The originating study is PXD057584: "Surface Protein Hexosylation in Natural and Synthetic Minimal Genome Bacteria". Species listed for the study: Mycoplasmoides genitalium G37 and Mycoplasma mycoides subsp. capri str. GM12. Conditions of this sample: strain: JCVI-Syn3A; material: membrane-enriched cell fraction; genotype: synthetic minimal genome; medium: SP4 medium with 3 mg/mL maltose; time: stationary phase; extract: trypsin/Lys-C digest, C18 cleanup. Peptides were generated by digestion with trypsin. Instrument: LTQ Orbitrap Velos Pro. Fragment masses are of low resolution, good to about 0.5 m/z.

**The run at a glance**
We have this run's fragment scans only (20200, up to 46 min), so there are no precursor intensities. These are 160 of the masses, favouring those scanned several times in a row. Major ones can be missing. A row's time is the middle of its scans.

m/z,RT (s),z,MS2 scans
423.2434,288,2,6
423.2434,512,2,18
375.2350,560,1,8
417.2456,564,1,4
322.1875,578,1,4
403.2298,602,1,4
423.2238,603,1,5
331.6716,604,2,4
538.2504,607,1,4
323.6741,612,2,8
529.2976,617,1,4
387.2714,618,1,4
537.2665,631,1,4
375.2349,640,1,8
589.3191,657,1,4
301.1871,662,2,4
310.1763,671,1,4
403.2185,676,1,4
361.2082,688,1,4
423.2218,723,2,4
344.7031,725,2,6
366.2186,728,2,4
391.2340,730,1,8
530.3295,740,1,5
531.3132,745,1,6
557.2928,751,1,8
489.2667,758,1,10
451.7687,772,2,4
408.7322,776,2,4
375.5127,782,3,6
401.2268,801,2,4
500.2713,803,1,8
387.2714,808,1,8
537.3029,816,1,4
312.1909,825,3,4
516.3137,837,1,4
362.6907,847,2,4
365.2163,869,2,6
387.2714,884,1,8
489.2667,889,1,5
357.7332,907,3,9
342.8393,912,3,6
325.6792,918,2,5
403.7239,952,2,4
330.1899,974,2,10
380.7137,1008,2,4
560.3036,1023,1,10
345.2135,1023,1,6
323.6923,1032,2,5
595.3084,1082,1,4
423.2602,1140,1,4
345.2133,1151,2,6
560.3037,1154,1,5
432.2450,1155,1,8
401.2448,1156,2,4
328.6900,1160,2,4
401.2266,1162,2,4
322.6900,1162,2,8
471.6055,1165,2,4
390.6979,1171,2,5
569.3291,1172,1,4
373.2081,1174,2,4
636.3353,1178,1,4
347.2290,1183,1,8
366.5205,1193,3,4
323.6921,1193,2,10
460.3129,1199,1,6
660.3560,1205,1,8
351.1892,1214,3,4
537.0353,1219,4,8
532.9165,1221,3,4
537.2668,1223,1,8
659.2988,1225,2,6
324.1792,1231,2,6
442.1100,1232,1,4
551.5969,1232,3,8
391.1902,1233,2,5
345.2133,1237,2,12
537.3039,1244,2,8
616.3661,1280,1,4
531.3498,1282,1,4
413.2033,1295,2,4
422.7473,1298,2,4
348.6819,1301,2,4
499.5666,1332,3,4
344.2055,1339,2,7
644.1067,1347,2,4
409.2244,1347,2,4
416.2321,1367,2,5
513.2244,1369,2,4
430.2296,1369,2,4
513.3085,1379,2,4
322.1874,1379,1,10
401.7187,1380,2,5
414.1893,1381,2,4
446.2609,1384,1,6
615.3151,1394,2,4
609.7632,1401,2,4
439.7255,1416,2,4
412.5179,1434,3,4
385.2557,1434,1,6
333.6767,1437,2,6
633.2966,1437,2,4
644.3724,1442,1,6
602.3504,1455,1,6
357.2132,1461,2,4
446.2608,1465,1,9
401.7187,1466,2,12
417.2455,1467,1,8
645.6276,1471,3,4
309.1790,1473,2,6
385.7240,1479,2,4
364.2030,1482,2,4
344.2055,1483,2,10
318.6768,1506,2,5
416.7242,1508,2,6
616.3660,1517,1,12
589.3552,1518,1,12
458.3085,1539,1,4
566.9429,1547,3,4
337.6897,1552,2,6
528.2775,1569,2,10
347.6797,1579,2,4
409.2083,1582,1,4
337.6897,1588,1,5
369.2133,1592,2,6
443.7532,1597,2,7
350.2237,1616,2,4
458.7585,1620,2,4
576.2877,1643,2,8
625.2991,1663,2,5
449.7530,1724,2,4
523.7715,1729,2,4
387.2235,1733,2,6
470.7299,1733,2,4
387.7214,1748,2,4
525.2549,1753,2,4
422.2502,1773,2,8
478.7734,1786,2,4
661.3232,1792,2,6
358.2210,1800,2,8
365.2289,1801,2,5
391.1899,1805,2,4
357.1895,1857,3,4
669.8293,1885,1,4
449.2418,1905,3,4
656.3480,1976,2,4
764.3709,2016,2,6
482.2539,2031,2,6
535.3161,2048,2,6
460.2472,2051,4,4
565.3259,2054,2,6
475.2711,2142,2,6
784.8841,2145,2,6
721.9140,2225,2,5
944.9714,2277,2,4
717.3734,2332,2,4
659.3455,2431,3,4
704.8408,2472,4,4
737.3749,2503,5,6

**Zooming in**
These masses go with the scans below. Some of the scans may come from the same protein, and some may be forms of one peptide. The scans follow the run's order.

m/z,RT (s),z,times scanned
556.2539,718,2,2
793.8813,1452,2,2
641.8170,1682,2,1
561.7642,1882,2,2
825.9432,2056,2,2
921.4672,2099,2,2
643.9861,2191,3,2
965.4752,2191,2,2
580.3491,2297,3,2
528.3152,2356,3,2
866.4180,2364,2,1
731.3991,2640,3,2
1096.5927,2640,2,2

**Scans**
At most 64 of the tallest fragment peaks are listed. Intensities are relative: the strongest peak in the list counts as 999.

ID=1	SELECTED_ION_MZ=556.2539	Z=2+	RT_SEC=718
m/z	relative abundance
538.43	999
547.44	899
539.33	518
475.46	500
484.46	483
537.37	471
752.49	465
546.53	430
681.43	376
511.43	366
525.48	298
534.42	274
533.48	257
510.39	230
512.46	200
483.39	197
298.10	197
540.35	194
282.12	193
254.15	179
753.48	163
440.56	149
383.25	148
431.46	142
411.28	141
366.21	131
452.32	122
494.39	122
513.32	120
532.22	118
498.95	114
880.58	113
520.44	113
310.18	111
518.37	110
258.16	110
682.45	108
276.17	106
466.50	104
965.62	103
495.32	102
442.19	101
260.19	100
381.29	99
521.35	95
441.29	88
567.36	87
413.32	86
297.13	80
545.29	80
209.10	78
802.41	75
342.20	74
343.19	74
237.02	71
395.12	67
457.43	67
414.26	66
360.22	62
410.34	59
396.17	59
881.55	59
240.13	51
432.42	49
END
Proposed peptide: SGSQANDAAYK
Estimated probability: 99%
From: Serine hydroxymethyltransferase (glyA, Q6MS85, Mycoplasma mycoides)
Fragment annotation:
310.18,y2
342.20,b4-H2O
343.19,b4-NH3
360.22,b4
381.29,y3
413.32,b5-H2O
431.46,b5
432.42,b5 iso1
452.32,y4
484.46,y9++
545.29,b6
547.44,prec-H2O++
567.36,y5
681.43,y6
682.45,y6 iso1
752.49,y7
753.48,y7 iso1
802.41,b9
880.58,y8
881.55,y8 iso1
965.62,b10

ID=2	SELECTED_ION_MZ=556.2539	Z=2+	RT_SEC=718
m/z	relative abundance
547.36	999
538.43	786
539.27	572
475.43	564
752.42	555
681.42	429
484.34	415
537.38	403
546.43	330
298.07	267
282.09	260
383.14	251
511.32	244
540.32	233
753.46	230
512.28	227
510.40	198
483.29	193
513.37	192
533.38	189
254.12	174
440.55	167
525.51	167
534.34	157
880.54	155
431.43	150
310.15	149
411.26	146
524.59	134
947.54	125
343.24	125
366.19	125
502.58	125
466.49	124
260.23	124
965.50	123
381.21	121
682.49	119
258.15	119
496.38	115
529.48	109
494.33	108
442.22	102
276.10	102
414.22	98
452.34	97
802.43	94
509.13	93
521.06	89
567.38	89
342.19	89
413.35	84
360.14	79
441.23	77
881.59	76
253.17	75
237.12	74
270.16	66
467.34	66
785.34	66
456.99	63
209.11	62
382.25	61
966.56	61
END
Same precursor as scan 1 and at about the same time. Recurring here: scan 1's y2, y3, y4, y5, y6, y7, y8 and y9++.
Proposed peptide: SGSQANDAAYK
Estimated probability: 99%
From: Serine hydroxymethyltransferase (glyA, Q6MS85, Mycoplasma mycoides)
Fragment annotation:
310.15,y2
342.19,b4-H2O
343.24,b4-NH3
360.14,b4
381.21,y3
413.35,b5-H2O
414.22,b5-NH3
431.43,b5
452.34,y4
484.34,y9++
547.36,prec-H2O++
567.38,y5
681.42,y6
682.49,y6 iso1
752.42,y7
753.46,y7 iso1
785.34,b9-NH3
802.43,b9
880.54,y8
881.59,y8 iso1
947.54,b10-H2O
965.50,b10
966.56,b10 iso1

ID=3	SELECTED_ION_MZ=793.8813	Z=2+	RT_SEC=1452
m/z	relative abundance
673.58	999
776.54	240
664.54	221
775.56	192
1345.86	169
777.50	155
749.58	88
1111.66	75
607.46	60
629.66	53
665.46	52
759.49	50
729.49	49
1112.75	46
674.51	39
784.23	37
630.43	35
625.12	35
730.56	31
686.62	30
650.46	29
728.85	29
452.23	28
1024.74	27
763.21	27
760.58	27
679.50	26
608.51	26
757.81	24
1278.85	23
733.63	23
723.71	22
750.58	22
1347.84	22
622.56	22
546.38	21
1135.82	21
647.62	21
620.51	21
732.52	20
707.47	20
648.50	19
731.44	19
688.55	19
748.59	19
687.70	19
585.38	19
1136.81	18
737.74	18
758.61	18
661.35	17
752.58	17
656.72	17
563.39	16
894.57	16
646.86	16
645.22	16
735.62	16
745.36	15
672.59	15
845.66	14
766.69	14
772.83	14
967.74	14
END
Proposed peptide: IQPHSGSQANDAAYK
Estimated probability: 99%
From: Serine hydroxymethyltransferase (glyA, Q6MS85, Mycoplasma mycoides)
Fragment annotation:
452.23,y4
546.38,b5-NH3
620.51,b6
625.12,y12++
664.54,y6-NH3 or y13-H2O++
673.58,y13++
679.50,a7
1024.74,y10
1111.66,y11
1112.75,y11 iso1
1135.82,b11
1136.81,b11 iso1
1345.86,y13

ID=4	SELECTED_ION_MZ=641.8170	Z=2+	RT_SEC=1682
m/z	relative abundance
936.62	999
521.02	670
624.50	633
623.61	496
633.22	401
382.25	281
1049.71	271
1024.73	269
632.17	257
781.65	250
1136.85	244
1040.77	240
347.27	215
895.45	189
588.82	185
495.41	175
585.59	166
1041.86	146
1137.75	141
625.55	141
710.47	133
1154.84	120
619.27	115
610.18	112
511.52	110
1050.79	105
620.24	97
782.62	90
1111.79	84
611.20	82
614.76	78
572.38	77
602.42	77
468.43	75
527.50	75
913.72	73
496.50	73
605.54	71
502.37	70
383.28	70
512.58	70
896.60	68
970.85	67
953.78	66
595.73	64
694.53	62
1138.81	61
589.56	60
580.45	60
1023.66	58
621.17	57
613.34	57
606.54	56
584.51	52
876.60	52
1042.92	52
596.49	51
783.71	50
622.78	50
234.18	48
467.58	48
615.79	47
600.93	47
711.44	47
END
Proposed peptide: IESGDRYDLSK
Estimated probability: 99%
From: Pyrimidine-nucleoside phosphorylase (pdp, A0AAE2EJP3, Mycoplasma mycoides)
Fragment annotation:
502.37,b5
521.02,y9++
585.59,y10++
625.55,y5
633.22,prec-H2O++
781.65,y6
782.62,y6 iso1
936.62,b8
953.78,y8
1023.66,y9-NH3
1040.77,y9
1041.86,y9 iso1
1049.71,b9
1050.79,b9 iso1
1136.85,b10
1137.75,b10 iso1

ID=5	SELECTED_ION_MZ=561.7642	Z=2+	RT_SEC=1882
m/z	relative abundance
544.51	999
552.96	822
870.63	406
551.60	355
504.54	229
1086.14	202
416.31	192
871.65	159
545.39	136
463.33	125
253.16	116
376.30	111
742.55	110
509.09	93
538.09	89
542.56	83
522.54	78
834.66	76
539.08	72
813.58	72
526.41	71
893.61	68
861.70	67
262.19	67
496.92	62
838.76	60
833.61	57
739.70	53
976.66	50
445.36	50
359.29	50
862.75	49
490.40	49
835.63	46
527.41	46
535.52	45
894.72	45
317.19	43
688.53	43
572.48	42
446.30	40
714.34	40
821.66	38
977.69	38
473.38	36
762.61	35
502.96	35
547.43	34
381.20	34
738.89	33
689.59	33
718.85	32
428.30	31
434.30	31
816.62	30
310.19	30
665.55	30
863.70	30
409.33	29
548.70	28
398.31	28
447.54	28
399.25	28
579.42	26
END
Proposed peptide: DHGAGIYFDK
Estimated probability: 99%
From: Pyrimidine-nucleoside phosphorylase (pdp, A0AAE2EJP3, Mycoplasma mycoides)
Fragment annotation:
253.16,b2
262.19,y2
310.19,b3
381.20,b4
409.33,y3
504.54,y9++
551.60,b6
552.96,prec-H2O++
572.48,y4
714.34,b7
742.55,y6
813.58,y7
861.70,b8
870.63,y8
871.65,y8 iso1
976.66,b9
977.69,b9 iso1

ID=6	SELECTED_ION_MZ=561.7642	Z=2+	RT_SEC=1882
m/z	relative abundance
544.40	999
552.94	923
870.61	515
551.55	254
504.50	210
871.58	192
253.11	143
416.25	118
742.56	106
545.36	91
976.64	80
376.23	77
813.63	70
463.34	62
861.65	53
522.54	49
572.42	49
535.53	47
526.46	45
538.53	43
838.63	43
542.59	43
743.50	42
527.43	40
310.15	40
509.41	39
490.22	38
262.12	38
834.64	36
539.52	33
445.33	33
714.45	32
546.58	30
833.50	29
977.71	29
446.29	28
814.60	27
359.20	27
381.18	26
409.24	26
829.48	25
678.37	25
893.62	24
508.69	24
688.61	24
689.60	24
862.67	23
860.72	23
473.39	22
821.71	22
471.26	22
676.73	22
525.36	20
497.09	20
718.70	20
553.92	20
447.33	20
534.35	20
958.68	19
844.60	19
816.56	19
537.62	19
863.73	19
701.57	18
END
Same precursor as scan 5 and at about the same time. Shared peaks include that scan's b8, b9, y3, y4, y6, y7, y8 and y9++.
Proposed peptide: DHGAGIYFDK
Estimated probability: 99%
From: Pyrimidine-nucleoside phosphorylase (pdp, A0AAE2EJP3, Mycoplasma mycoides)
Fragment annotation:
253.11,b2
310.15,b3
381.18,b4
409.24,y3
504.50,y9++
551.55,b6
552.94,prec-H2O++
572.42,y4
714.45,b7
742.56,y6
743.50,y6 iso1
813.63,y7
814.60,y7 iso1
861.65,b8
862.67,b8 iso1
870.61,y8
871.58,y8 iso1
976.64,b9
977.71,b9 iso1

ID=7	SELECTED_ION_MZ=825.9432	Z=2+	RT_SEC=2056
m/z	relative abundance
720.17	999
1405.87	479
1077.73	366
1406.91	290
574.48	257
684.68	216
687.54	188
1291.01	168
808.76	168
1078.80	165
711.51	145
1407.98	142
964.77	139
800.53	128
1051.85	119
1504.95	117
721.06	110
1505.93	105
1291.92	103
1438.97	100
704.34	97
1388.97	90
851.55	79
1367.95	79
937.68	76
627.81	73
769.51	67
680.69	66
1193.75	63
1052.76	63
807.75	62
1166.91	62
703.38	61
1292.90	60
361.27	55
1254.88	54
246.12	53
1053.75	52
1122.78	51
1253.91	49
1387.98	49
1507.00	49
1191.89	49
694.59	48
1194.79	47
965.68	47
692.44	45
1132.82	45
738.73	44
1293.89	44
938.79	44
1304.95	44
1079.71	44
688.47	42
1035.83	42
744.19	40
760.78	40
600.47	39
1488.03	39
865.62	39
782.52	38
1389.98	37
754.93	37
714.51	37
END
Proposed peptide: LVAGGSDNHLINVDVK
Estimated probability: 99%
From: Serine hydroxymethyltransferase (glyA, Q6MS85, Mycoplasma mycoides)
Fragment annotation:
361.27,y3
574.48,y5
600.47,b7
684.68,y13++
687.54,y6
688.47,y6 iso1
714.51,b8
720.17,y14++
769.51,y15++
800.53,y7
851.55,b9
937.68,y8
938.79,y8 iso1
964.77,b10
965.68,b10 iso1
1051.85,y9
1052.76,y9 iso1
1077.73,b11
1078.80,b11 iso1
1166.91,y10
1191.89,b12
1253.91,y11
1291.01,b13
1291.92,b13 iso1
1367.95,y13
1387.98,b14-H2O
1388.97,b14-NH3
1389.98,b14-NH3 iso1
1405.87,b14
1406.91,b14 iso1
1438.97,y14
1488.03,b15-NH3
1504.95,b15
1505.93,b15 iso1

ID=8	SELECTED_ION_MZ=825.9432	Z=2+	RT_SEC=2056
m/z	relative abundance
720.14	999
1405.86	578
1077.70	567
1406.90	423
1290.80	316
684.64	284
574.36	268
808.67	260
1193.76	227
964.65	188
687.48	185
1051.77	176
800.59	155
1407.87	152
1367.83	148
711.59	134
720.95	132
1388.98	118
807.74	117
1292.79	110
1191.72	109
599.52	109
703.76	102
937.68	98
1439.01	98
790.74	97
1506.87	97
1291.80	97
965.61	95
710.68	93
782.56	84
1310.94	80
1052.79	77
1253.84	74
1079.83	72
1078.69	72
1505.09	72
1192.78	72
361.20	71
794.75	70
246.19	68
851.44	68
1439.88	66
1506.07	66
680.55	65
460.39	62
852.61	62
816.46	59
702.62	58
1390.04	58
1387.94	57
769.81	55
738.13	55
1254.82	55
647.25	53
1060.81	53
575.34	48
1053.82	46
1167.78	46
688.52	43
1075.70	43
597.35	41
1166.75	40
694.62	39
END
Same precursor as scan 7 and at about the same time. Shared peaks include that scan's y8, y9, y10, y11, y13, y13++, y14 and y14++.
Proposed peptide: LVAGGSDNHLINVDVK
Estimated probability: 99%
From: Serine hydroxymethyltransferase (glyA, Q6MS85, Mycoplasma mycoides)
Fragment annotation:
246.19,y2
361.20,y3
460.39,y4
574.36,y5
575.34,y5 iso1
684.64,y13++
687.48,y6
688.52,y6 iso1
703.76,b14++
720.14,y14++
782.56,y7-H2O
800.59,y7
851.44,b9
937.68,y8
964.65,b10
965.61,b10 iso1
1051.77,y9
1052.79,y9 iso1
1060.81,b11-NH3
1077.70,b11
1078.69,b11 iso1
1166.75,y10
1191.72,b12
1192.78,b12 iso1
1253.84,y11
1254.82,y11 iso1
1290.80,b13
1291.80,b13 iso1
1292.79,y12-H2O
1310.94,y12
1367.83,y13
1387.94,b14-H2O
1405.86,b14
1406.90,b14 iso1
1439.01,y14
1439.88,y14 iso1
1505.09,b15
1506.07,b15 iso1

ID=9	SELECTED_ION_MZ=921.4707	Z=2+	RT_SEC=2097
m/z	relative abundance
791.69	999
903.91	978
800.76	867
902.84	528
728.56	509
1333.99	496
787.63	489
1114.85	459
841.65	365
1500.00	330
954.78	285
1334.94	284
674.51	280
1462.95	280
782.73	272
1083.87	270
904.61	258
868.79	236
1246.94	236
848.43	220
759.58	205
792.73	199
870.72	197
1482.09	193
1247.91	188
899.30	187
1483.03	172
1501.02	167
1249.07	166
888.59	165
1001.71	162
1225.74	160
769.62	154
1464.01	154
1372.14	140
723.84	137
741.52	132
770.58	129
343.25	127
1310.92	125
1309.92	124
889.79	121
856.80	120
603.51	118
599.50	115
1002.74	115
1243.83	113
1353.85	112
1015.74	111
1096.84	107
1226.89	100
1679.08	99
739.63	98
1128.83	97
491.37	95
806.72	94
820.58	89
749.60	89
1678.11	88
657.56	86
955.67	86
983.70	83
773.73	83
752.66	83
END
Proposed peptide: EIHESYELLEQQPVK
Estimated probability: 99%
From: Pyrimidine-nucleoside phosphorylase (pdp, A0AAE2EJP3, Mycoplasma mycoides)
Fragment annotation:
491.37,b4-H2O
599.50,y5
728.56,y6
741.52,b6-H2O
759.58,b6
791.69,y13-H2O++
800.76,y13++
841.65,y7
888.59,b7
954.78,y8
955.67,y8 iso1
983.70,b8-H2O
1001.71,b8
1002.74,b8 iso1
1083.87,y9
1096.84,b9-H2O
1114.85,b9
1225.74,b10-H2O
1226.89,b10-H2O iso1
1243.83,b10
1246.94,y10
1247.91,y10 iso1
1333.99,y11
1334.94,y11 iso1
1353.85,b11-H2O
1462.95,y12
1464.01,y12 iso1
1500.00,b12
1501.02,b12 iso1
1678.11,b14-H2O
1679.08,b14-NH3

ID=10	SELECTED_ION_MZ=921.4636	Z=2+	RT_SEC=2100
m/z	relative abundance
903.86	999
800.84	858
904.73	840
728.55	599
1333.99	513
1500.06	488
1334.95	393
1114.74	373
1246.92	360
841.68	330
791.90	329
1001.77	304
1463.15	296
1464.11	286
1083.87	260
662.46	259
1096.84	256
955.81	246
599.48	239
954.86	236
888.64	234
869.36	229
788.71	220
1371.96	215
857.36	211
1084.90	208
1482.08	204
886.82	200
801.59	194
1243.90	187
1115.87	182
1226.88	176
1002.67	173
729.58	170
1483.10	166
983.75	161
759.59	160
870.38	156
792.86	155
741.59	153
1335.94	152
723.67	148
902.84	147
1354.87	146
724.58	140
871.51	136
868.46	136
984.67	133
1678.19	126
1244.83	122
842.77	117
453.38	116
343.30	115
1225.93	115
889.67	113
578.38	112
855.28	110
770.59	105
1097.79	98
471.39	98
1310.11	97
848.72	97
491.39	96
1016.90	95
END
Same precursor as scan 9 and at about the same time. Recurring here: that scan's y6, y7, y8, y9, y10, y11, y12 and y13++.
Proposed peptide: EIHESYELLEQQPVK
Estimated probability: 99%
From: Pyrimidine-nucleoside phosphorylase (pdp, A0AAE2EJP3, Mycoplasma mycoides)
Fragment annotation:
343.30,y3
471.39,y4
491.39,b4-H2O
578.38,b5-H2O
599.48,y5
728.55,y6
729.58,y6 iso1
741.59,b6-H2O
759.59,b6
800.84,y13++
841.68,y7
842.77,y7 iso1
857.36,y14++
888.64,b7
889.67,b7 iso1
954.86,y8
983.75,b8-H2O
1001.77,b8
1002.67,b8 iso1
1083.87,y9
1084.90,y9 iso1
1096.84,b9-H2O
1097.79,b9-H2O iso1
1114.74,b9
1115.87,b9 iso1
1225.93,b10-H2O
1243.90,b10
1244.83,b10 iso1
1246.92,y10
1333.99,y11
1334.95,y11 iso1
1354.87,b11-NH3
1371.96,b11
1463.15,y12
1464.11,y12 iso1
1482.08,b12-H2O
1483.10,b12-H2O iso1
1500.06,b12
1678.19,b14-H2O

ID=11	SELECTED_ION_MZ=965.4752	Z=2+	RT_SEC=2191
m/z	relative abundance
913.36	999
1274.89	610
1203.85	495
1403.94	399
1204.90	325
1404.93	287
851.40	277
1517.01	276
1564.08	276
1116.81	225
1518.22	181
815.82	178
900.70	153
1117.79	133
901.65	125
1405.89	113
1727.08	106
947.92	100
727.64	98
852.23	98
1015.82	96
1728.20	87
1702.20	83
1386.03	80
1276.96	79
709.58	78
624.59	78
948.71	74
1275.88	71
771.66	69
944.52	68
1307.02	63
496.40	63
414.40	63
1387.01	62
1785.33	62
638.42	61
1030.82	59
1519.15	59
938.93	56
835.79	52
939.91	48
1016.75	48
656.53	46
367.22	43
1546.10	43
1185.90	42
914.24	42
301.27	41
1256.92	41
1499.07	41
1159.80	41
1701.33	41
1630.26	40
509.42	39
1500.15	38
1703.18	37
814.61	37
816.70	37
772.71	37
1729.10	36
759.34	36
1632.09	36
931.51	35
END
Proposed peptide: TQALLEASTDEFKEYGK
Estimated probability: 99%
From: Serine hydroxymethyltransferase (glyA, Q6MS85, Mycoplasma mycoides)
Fragment annotation:
301.27,b3
414.40,b4
496.40,y4
624.59,y5
656.53,b6
709.58,b7-H2O
727.64,b7
759.34,y13++
771.66,y6
772.71,y6 iso1
814.61,b8
815.82,y14++
851.40,y15++
900.70,y7
1015.82,y8
1016.75,y8 iso1
1030.82,b10
1116.81,y9
1117.79,y9 iso1
1159.80,b11
1185.90,y10-H2O
1203.85,y10
1204.90,y10 iso1
1256.92,y11-H2O
1274.89,y11
1275.88,y11 iso1
1307.02,b12
1386.03,y12-H2O
1387.01,y12-H2O iso1
1403.94,y12
1404.93,y12 iso1
1499.07,y13-H2O
1500.15,y13-H2O iso1
1517.01,y13
1546.10,b14-H2O
1564.08,b14
1727.08,b15
1728.20,b15 iso1

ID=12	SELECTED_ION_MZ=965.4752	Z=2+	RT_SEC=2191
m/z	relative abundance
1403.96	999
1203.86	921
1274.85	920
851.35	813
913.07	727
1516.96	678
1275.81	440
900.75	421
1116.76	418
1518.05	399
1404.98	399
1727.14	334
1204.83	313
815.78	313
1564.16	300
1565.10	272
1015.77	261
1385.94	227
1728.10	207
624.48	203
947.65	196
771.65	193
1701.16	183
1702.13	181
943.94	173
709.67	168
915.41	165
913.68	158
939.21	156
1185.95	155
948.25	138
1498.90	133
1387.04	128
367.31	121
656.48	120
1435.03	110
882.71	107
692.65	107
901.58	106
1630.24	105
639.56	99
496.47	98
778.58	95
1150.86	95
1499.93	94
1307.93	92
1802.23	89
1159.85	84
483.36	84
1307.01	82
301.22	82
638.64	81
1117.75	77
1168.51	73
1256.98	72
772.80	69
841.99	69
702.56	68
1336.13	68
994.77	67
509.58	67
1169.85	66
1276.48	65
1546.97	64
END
The same precursor as scan 11 and at about the same time. The peaks in common include that scan's y8, y9, y10, y11, y12, y13, y14++ and y15++.
Proposed peptide: TQALLEASTDEFKEYGK
Estimated probability: 99%
From: Serine hydroxymethyltransferase (glyA, Q6MS85, Mycoplasma mycoides)
Fragment annotation:
496.47,y4
509.58,b5-H2O
624.48,y5
638.64,b6-H2O
639.56,b6-NH3
702.56,y12++
709.67,b7-H2O
771.65,y6
772.80,y6 iso1
815.78,y14++
851.35,y15++
882.71,y7-H2O
900.75,y7
901.58,y7 iso1
915.41,y16++
1015.77,y8
1116.76,y9
1117.75,y9 iso1
1159.85,b11
1203.86,y10
1204.83,y10 iso1
1256.98,y11-H2O
1274.85,y11
1275.81,y11 iso1
1307.01,b12
1385.94,y12-H2O
1387.04,y12-H2O iso1
1403.96,y12
1404.98,y12 iso1
1435.03,b13
1498.90,y13-H2O
1516.96,y13
1518.05,y13 iso1
1546.97,b14-NH3
1564.16,b14
1565.10,b14 iso1
1630.24,y14
1701.16,y15
1702.13,y15 iso1
1727.14,b15
1728.10,b15 iso1

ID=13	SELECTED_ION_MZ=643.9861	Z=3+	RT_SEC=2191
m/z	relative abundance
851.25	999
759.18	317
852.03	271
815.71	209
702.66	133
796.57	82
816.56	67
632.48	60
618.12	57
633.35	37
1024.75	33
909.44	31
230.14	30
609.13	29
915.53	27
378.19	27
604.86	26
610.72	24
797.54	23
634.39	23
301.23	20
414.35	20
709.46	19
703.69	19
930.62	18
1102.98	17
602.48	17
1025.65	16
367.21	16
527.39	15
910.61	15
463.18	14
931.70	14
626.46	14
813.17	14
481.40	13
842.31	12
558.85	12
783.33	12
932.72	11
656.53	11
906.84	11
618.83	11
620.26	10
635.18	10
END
Same neutral mass as scan 11, in a different charge state and at about the same time. Shared peaks include scan 11's b3, b4, y13++, y14++ and y15++.
Proposed peptide: TQALLEASTDEFKEYGK
Estimated probability: 99%
From: Serine hydroxymethyltransferase (glyA, Q6MS85, Mycoplasma mycoides)
Fragment annotation:
230.14,b2
301.23,b3
414.35,b4
702.66,y12++
759.18,y13++
796.57,b8-H2O
797.54,b8-H2O iso1
815.71,y14++
851.25,y15++
915.53,b9

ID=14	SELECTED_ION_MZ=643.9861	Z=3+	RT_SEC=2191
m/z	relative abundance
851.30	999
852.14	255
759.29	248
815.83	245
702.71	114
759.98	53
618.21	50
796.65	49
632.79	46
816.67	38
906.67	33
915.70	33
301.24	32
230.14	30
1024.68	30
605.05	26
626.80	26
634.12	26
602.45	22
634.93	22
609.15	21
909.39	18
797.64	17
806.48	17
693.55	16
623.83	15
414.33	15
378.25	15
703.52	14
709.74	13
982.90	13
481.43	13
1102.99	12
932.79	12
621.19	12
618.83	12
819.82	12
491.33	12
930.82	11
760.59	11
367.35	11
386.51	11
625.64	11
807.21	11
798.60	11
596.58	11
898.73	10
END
The same precursor as scan 13 and at about the same time. The peaks in common include scan 13's b2, b3, y12++, y13++, y14++ and y15++.
Proposed peptide: TQALLEASTDEFKEYGK
Estimated probability: 99%
From: Serine hydroxymethyltransferase (glyA, Q6MS85, Mycoplasma mycoides)
Fragment annotation:
230.14,b2
301.24,b3
602.45,y10++
702.71,y12++
759.29,y13++
815.83,y14++
851.30,y15++

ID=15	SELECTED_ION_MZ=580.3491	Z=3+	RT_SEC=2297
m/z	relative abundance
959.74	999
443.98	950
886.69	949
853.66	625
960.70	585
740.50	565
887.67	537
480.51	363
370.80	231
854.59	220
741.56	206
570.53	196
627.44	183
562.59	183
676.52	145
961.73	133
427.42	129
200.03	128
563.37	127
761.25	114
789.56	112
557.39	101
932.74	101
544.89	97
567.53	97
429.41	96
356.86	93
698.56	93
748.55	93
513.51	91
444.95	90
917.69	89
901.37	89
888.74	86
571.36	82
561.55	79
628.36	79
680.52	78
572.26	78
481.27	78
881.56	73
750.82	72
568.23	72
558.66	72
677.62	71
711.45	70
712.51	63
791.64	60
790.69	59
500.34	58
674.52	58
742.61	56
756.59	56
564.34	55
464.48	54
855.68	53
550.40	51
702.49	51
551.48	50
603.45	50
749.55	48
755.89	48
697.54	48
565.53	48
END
Proposed peptide: RLDQNLIPIYIRPK
Estimated probability: 99%
From: DNA topoisomerase 4 subunit A (parC, A0AAE2EHM5, Mycoplasma mycoides)
Fragment annotation:
370.80,b6++
427.42,b7++
443.98,y7++
500.34,y8++
513.51,y4
627.44,b5
628.36,b5 iso1
676.52,y5
677.62,y5 iso1
740.50,b6
741.56,b6 iso1
748.55,b12++
789.56,y6
790.69,y6 iso1
853.66,b7
854.59,b7 iso1
886.69,y7
887.67,y7 iso1

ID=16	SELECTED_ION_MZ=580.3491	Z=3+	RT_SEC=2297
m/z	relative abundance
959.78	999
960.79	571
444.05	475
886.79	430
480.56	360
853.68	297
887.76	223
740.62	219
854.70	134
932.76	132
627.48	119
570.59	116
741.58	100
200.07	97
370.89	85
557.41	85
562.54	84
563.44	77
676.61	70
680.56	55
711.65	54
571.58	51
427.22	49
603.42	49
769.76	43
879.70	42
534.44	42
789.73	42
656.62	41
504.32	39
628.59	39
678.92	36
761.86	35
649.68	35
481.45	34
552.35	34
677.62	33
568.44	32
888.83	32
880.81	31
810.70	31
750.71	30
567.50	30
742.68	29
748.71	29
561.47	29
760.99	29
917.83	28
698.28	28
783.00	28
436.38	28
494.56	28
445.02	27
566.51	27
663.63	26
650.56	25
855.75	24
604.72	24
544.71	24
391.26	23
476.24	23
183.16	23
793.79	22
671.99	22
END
Same precursor as scan 15 and at about the same time. The peaks in common include scan 15's b6, b6++, b7, b12++, y5, y6, y7 and y7++.
Proposed peptide: RLDQNLIPIYIRPK
Estimated probability: 95%
From: DNA topoisomerase 4 subunit A (parC, A0AAE2EHM5, Mycoplasma mycoides)
Fragment annotation:
370.89,b6++
444.05,y7++
627.48,b5
628.59,b5 iso1
676.61,y5
677.62,y5 iso1
740.62,b6
741.58,b6 iso1
748.71,b12++
789.73,y6
853.68,b7
854.70,b7 iso1
886.79,y7
887.76,y7 iso1
932.76,b8-H2O

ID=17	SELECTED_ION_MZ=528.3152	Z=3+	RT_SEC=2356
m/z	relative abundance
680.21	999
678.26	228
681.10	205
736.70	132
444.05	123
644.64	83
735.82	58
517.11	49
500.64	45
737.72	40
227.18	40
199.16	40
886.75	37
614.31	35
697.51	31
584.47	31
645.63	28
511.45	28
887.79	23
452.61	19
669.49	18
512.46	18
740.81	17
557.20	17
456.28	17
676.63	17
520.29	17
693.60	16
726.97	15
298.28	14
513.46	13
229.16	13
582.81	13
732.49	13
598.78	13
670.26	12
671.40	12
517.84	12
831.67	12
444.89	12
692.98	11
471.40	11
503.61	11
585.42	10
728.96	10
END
Compared with scan 15, the neutral mass is about 156.10 Da lighter. The peaks in common include that scan's y7, y7++ and y8++. Shifted by that mass: that scan's b6 to 584.47 (b5 here), b7 to 697.51 (b6 here).
Proposed peptide: LDQNLIPIYIRPK
Estimated probability: 99%
From: DNA topoisomerase 4 subunit A (parC, A0AAE2EHM5, Mycoplasma mycoides)
Fragment annotation:
444.05,y7++
500.64,y8++
584.47,b5
585.42,b5 iso1
614.31,y10++
678.26,y11++
697.51,b6
735.82,y12++
886.75,y7
887.79,y7 iso1

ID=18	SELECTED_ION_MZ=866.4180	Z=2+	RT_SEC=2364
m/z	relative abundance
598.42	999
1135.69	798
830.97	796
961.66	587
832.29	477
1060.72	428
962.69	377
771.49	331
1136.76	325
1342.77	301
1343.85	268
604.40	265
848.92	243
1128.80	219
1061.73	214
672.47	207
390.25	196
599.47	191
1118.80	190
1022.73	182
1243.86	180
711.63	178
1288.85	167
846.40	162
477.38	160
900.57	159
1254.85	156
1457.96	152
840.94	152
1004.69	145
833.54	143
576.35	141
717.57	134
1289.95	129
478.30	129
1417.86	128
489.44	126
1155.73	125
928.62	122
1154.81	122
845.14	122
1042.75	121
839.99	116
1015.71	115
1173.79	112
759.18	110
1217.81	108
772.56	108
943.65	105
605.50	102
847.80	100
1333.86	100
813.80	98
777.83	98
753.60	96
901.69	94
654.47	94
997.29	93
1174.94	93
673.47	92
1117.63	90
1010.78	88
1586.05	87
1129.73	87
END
Proposed peptide: SQVEDLVEDLDVDQK
Estimated probability: 99%
From: DNA topoisomerase 4 subunit A (parC, A0AAE2EHM5, Mycoplasma mycoides)
Fragment annotation:
390.25,y3
489.44,y4
604.40,y5
605.50,y5 iso1
654.47,b6-H2O
672.47,b6
673.47,b6 iso1
717.57,y6
753.60,b7-H2O
759.18,y13++
771.49,b7
772.56,b7 iso1
832.29,y7
900.57,b8
901.69,b8 iso1
943.65,y8-H2O
961.66,y8
962.69,y8 iso1
1015.71,b9
1060.72,y9
1061.73,y9 iso1
1128.80,b10
1129.73,b10 iso1
1155.73,y10-H2O
1173.79,y10
1174.94,y10 iso1
1243.86,b11
1288.85,y11
1289.95,y11 iso1
1342.77,b12
1343.85,b12 iso1
1417.86,y12
1457.96,b13
1586.05,b14

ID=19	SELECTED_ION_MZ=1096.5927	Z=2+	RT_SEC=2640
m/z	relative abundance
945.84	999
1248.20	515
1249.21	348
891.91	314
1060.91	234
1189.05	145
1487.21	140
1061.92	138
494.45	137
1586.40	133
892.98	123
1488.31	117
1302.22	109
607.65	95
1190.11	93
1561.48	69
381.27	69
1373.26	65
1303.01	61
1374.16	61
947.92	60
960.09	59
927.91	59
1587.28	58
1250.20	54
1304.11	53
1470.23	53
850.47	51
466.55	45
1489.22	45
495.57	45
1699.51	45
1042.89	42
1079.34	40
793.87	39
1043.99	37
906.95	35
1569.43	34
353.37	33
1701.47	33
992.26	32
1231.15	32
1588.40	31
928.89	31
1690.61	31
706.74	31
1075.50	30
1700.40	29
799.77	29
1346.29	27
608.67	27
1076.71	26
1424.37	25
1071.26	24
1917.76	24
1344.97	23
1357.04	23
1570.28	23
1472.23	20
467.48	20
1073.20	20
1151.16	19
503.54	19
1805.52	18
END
Proposed peptide: (pyro)-QVGLIIVNALKDPSEENLEK
Estimated probability: 99%
From: Serine hydroxymethyltransferase (glyA, Q6MS85, Mycoplasma mycoides)
Fragment annotation:
466.55,a5
494.45,b5
495.57,b5 iso1
503.54,y4
607.65,b6
608.67,b6 iso1
706.74,b7
793.87,y14++
891.91,b9
892.98,b9 iso1
906.95,y16++
927.91,y8-H2O
945.84,y8
1042.89,y9-H2O
1060.91,y9
1061.92,y9 iso1
1189.05,y10
1190.11,y10 iso1
1231.15,b12-NH3
1248.20,b12
1249.21,b12 iso1
1344.97,b13
1487.21,y13
1488.31,y13 iso1

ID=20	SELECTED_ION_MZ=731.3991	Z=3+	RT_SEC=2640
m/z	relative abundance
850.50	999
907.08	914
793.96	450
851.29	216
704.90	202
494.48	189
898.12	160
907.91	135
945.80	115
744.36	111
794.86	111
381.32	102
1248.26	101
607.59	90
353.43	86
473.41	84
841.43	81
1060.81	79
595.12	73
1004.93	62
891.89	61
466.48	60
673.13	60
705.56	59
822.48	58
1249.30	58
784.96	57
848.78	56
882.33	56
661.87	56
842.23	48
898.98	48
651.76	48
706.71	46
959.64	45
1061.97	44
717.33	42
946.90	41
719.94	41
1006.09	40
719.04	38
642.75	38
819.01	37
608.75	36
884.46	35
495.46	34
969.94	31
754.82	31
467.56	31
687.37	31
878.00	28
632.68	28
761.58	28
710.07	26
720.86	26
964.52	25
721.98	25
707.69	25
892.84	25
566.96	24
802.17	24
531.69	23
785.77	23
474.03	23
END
The same neutral mass as scan 19, in a different charge state and at about the same time. Shared peaks include scan 19's b5, b6, b9, y8 and y9.
Proposed peptide: (pyro)-QVGLIIVNALKDPSEENLEK
Estimated probability: 99%
From: Serine hydroxymethyltransferase (glyA, Q6MS85, Mycoplasma mycoides)
Fragment annotation:
353.43,a4
381.32,b4 or y6++
473.41,y8++
494.48,b5
495.46,b5 iso1
595.12,y10++
607.59,b6
608.75,b6 iso1
632.68,y5
651.76,y11++
673.13,b13++
744.36,y13++
761.58,y6
841.43,y15-H2O++
848.78,y7
891.89,b9
892.84,b9 iso1
945.80,y8
946.90,y8 iso1
1004.93,b10
1006.09,b10 iso1
1060.81,y9
1061.97,y9 iso1

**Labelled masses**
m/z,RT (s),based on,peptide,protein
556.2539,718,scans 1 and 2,SGSQANDAAYK,glyA
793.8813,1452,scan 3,IQPHSGSQANDAAYK,glyA
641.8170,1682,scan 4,IESGDRYDLSK,pdp
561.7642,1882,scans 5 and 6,DHGAGIYFDK,pdp
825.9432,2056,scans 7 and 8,LVAGGSDNHLINVDVK,glyA
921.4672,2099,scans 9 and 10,EIHESYELLEQQPVK,pdp
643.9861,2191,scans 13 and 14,TQALLEASTDEFKEYGK,glyA
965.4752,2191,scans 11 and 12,TQALLEASTDEFKEYGK,glyA
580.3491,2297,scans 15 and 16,RLDQNLIPIYIRPK,parC
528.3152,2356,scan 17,LDQNLIPIYIRPK,parC
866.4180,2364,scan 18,SQVEDLVEDLDVDQK,parC
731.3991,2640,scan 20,(pyro)-QVGLIIVNALKDPSEENLEK,glyA
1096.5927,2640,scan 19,(pyro)-QVGLIIVNALKDPSEENLEK,glyA

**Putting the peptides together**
- Scans 1, 2, 3, 7, 8, 11, 12, 13, 14, 19 and 20: 5 peptides of Serine hydroxymethyltransferase (glyA, Q6MS85, Mycoplasma mycoides). These scans cover residues 87-101, 265-281, 301-316 and 374-393 of its 413 residues.
- Scans 4, 5, 6, 9 and 10: 3 peptides of Pyrimidine-nucleoside phosphorylase (pdp, A0AAE2EJP3, Mycoplasma mycoides). These scans cover residues 64-74, 374-383 and 411-425 of its 437 residues.
- Scans 15, 16, 17 and 18: 3 peptides of DNA topoisomerase 4 subunit A (parC, A0AAE2EHM5, Mycoplasma mycoides). These scans cover residues 478-492 and 713-726 of its 898 residues.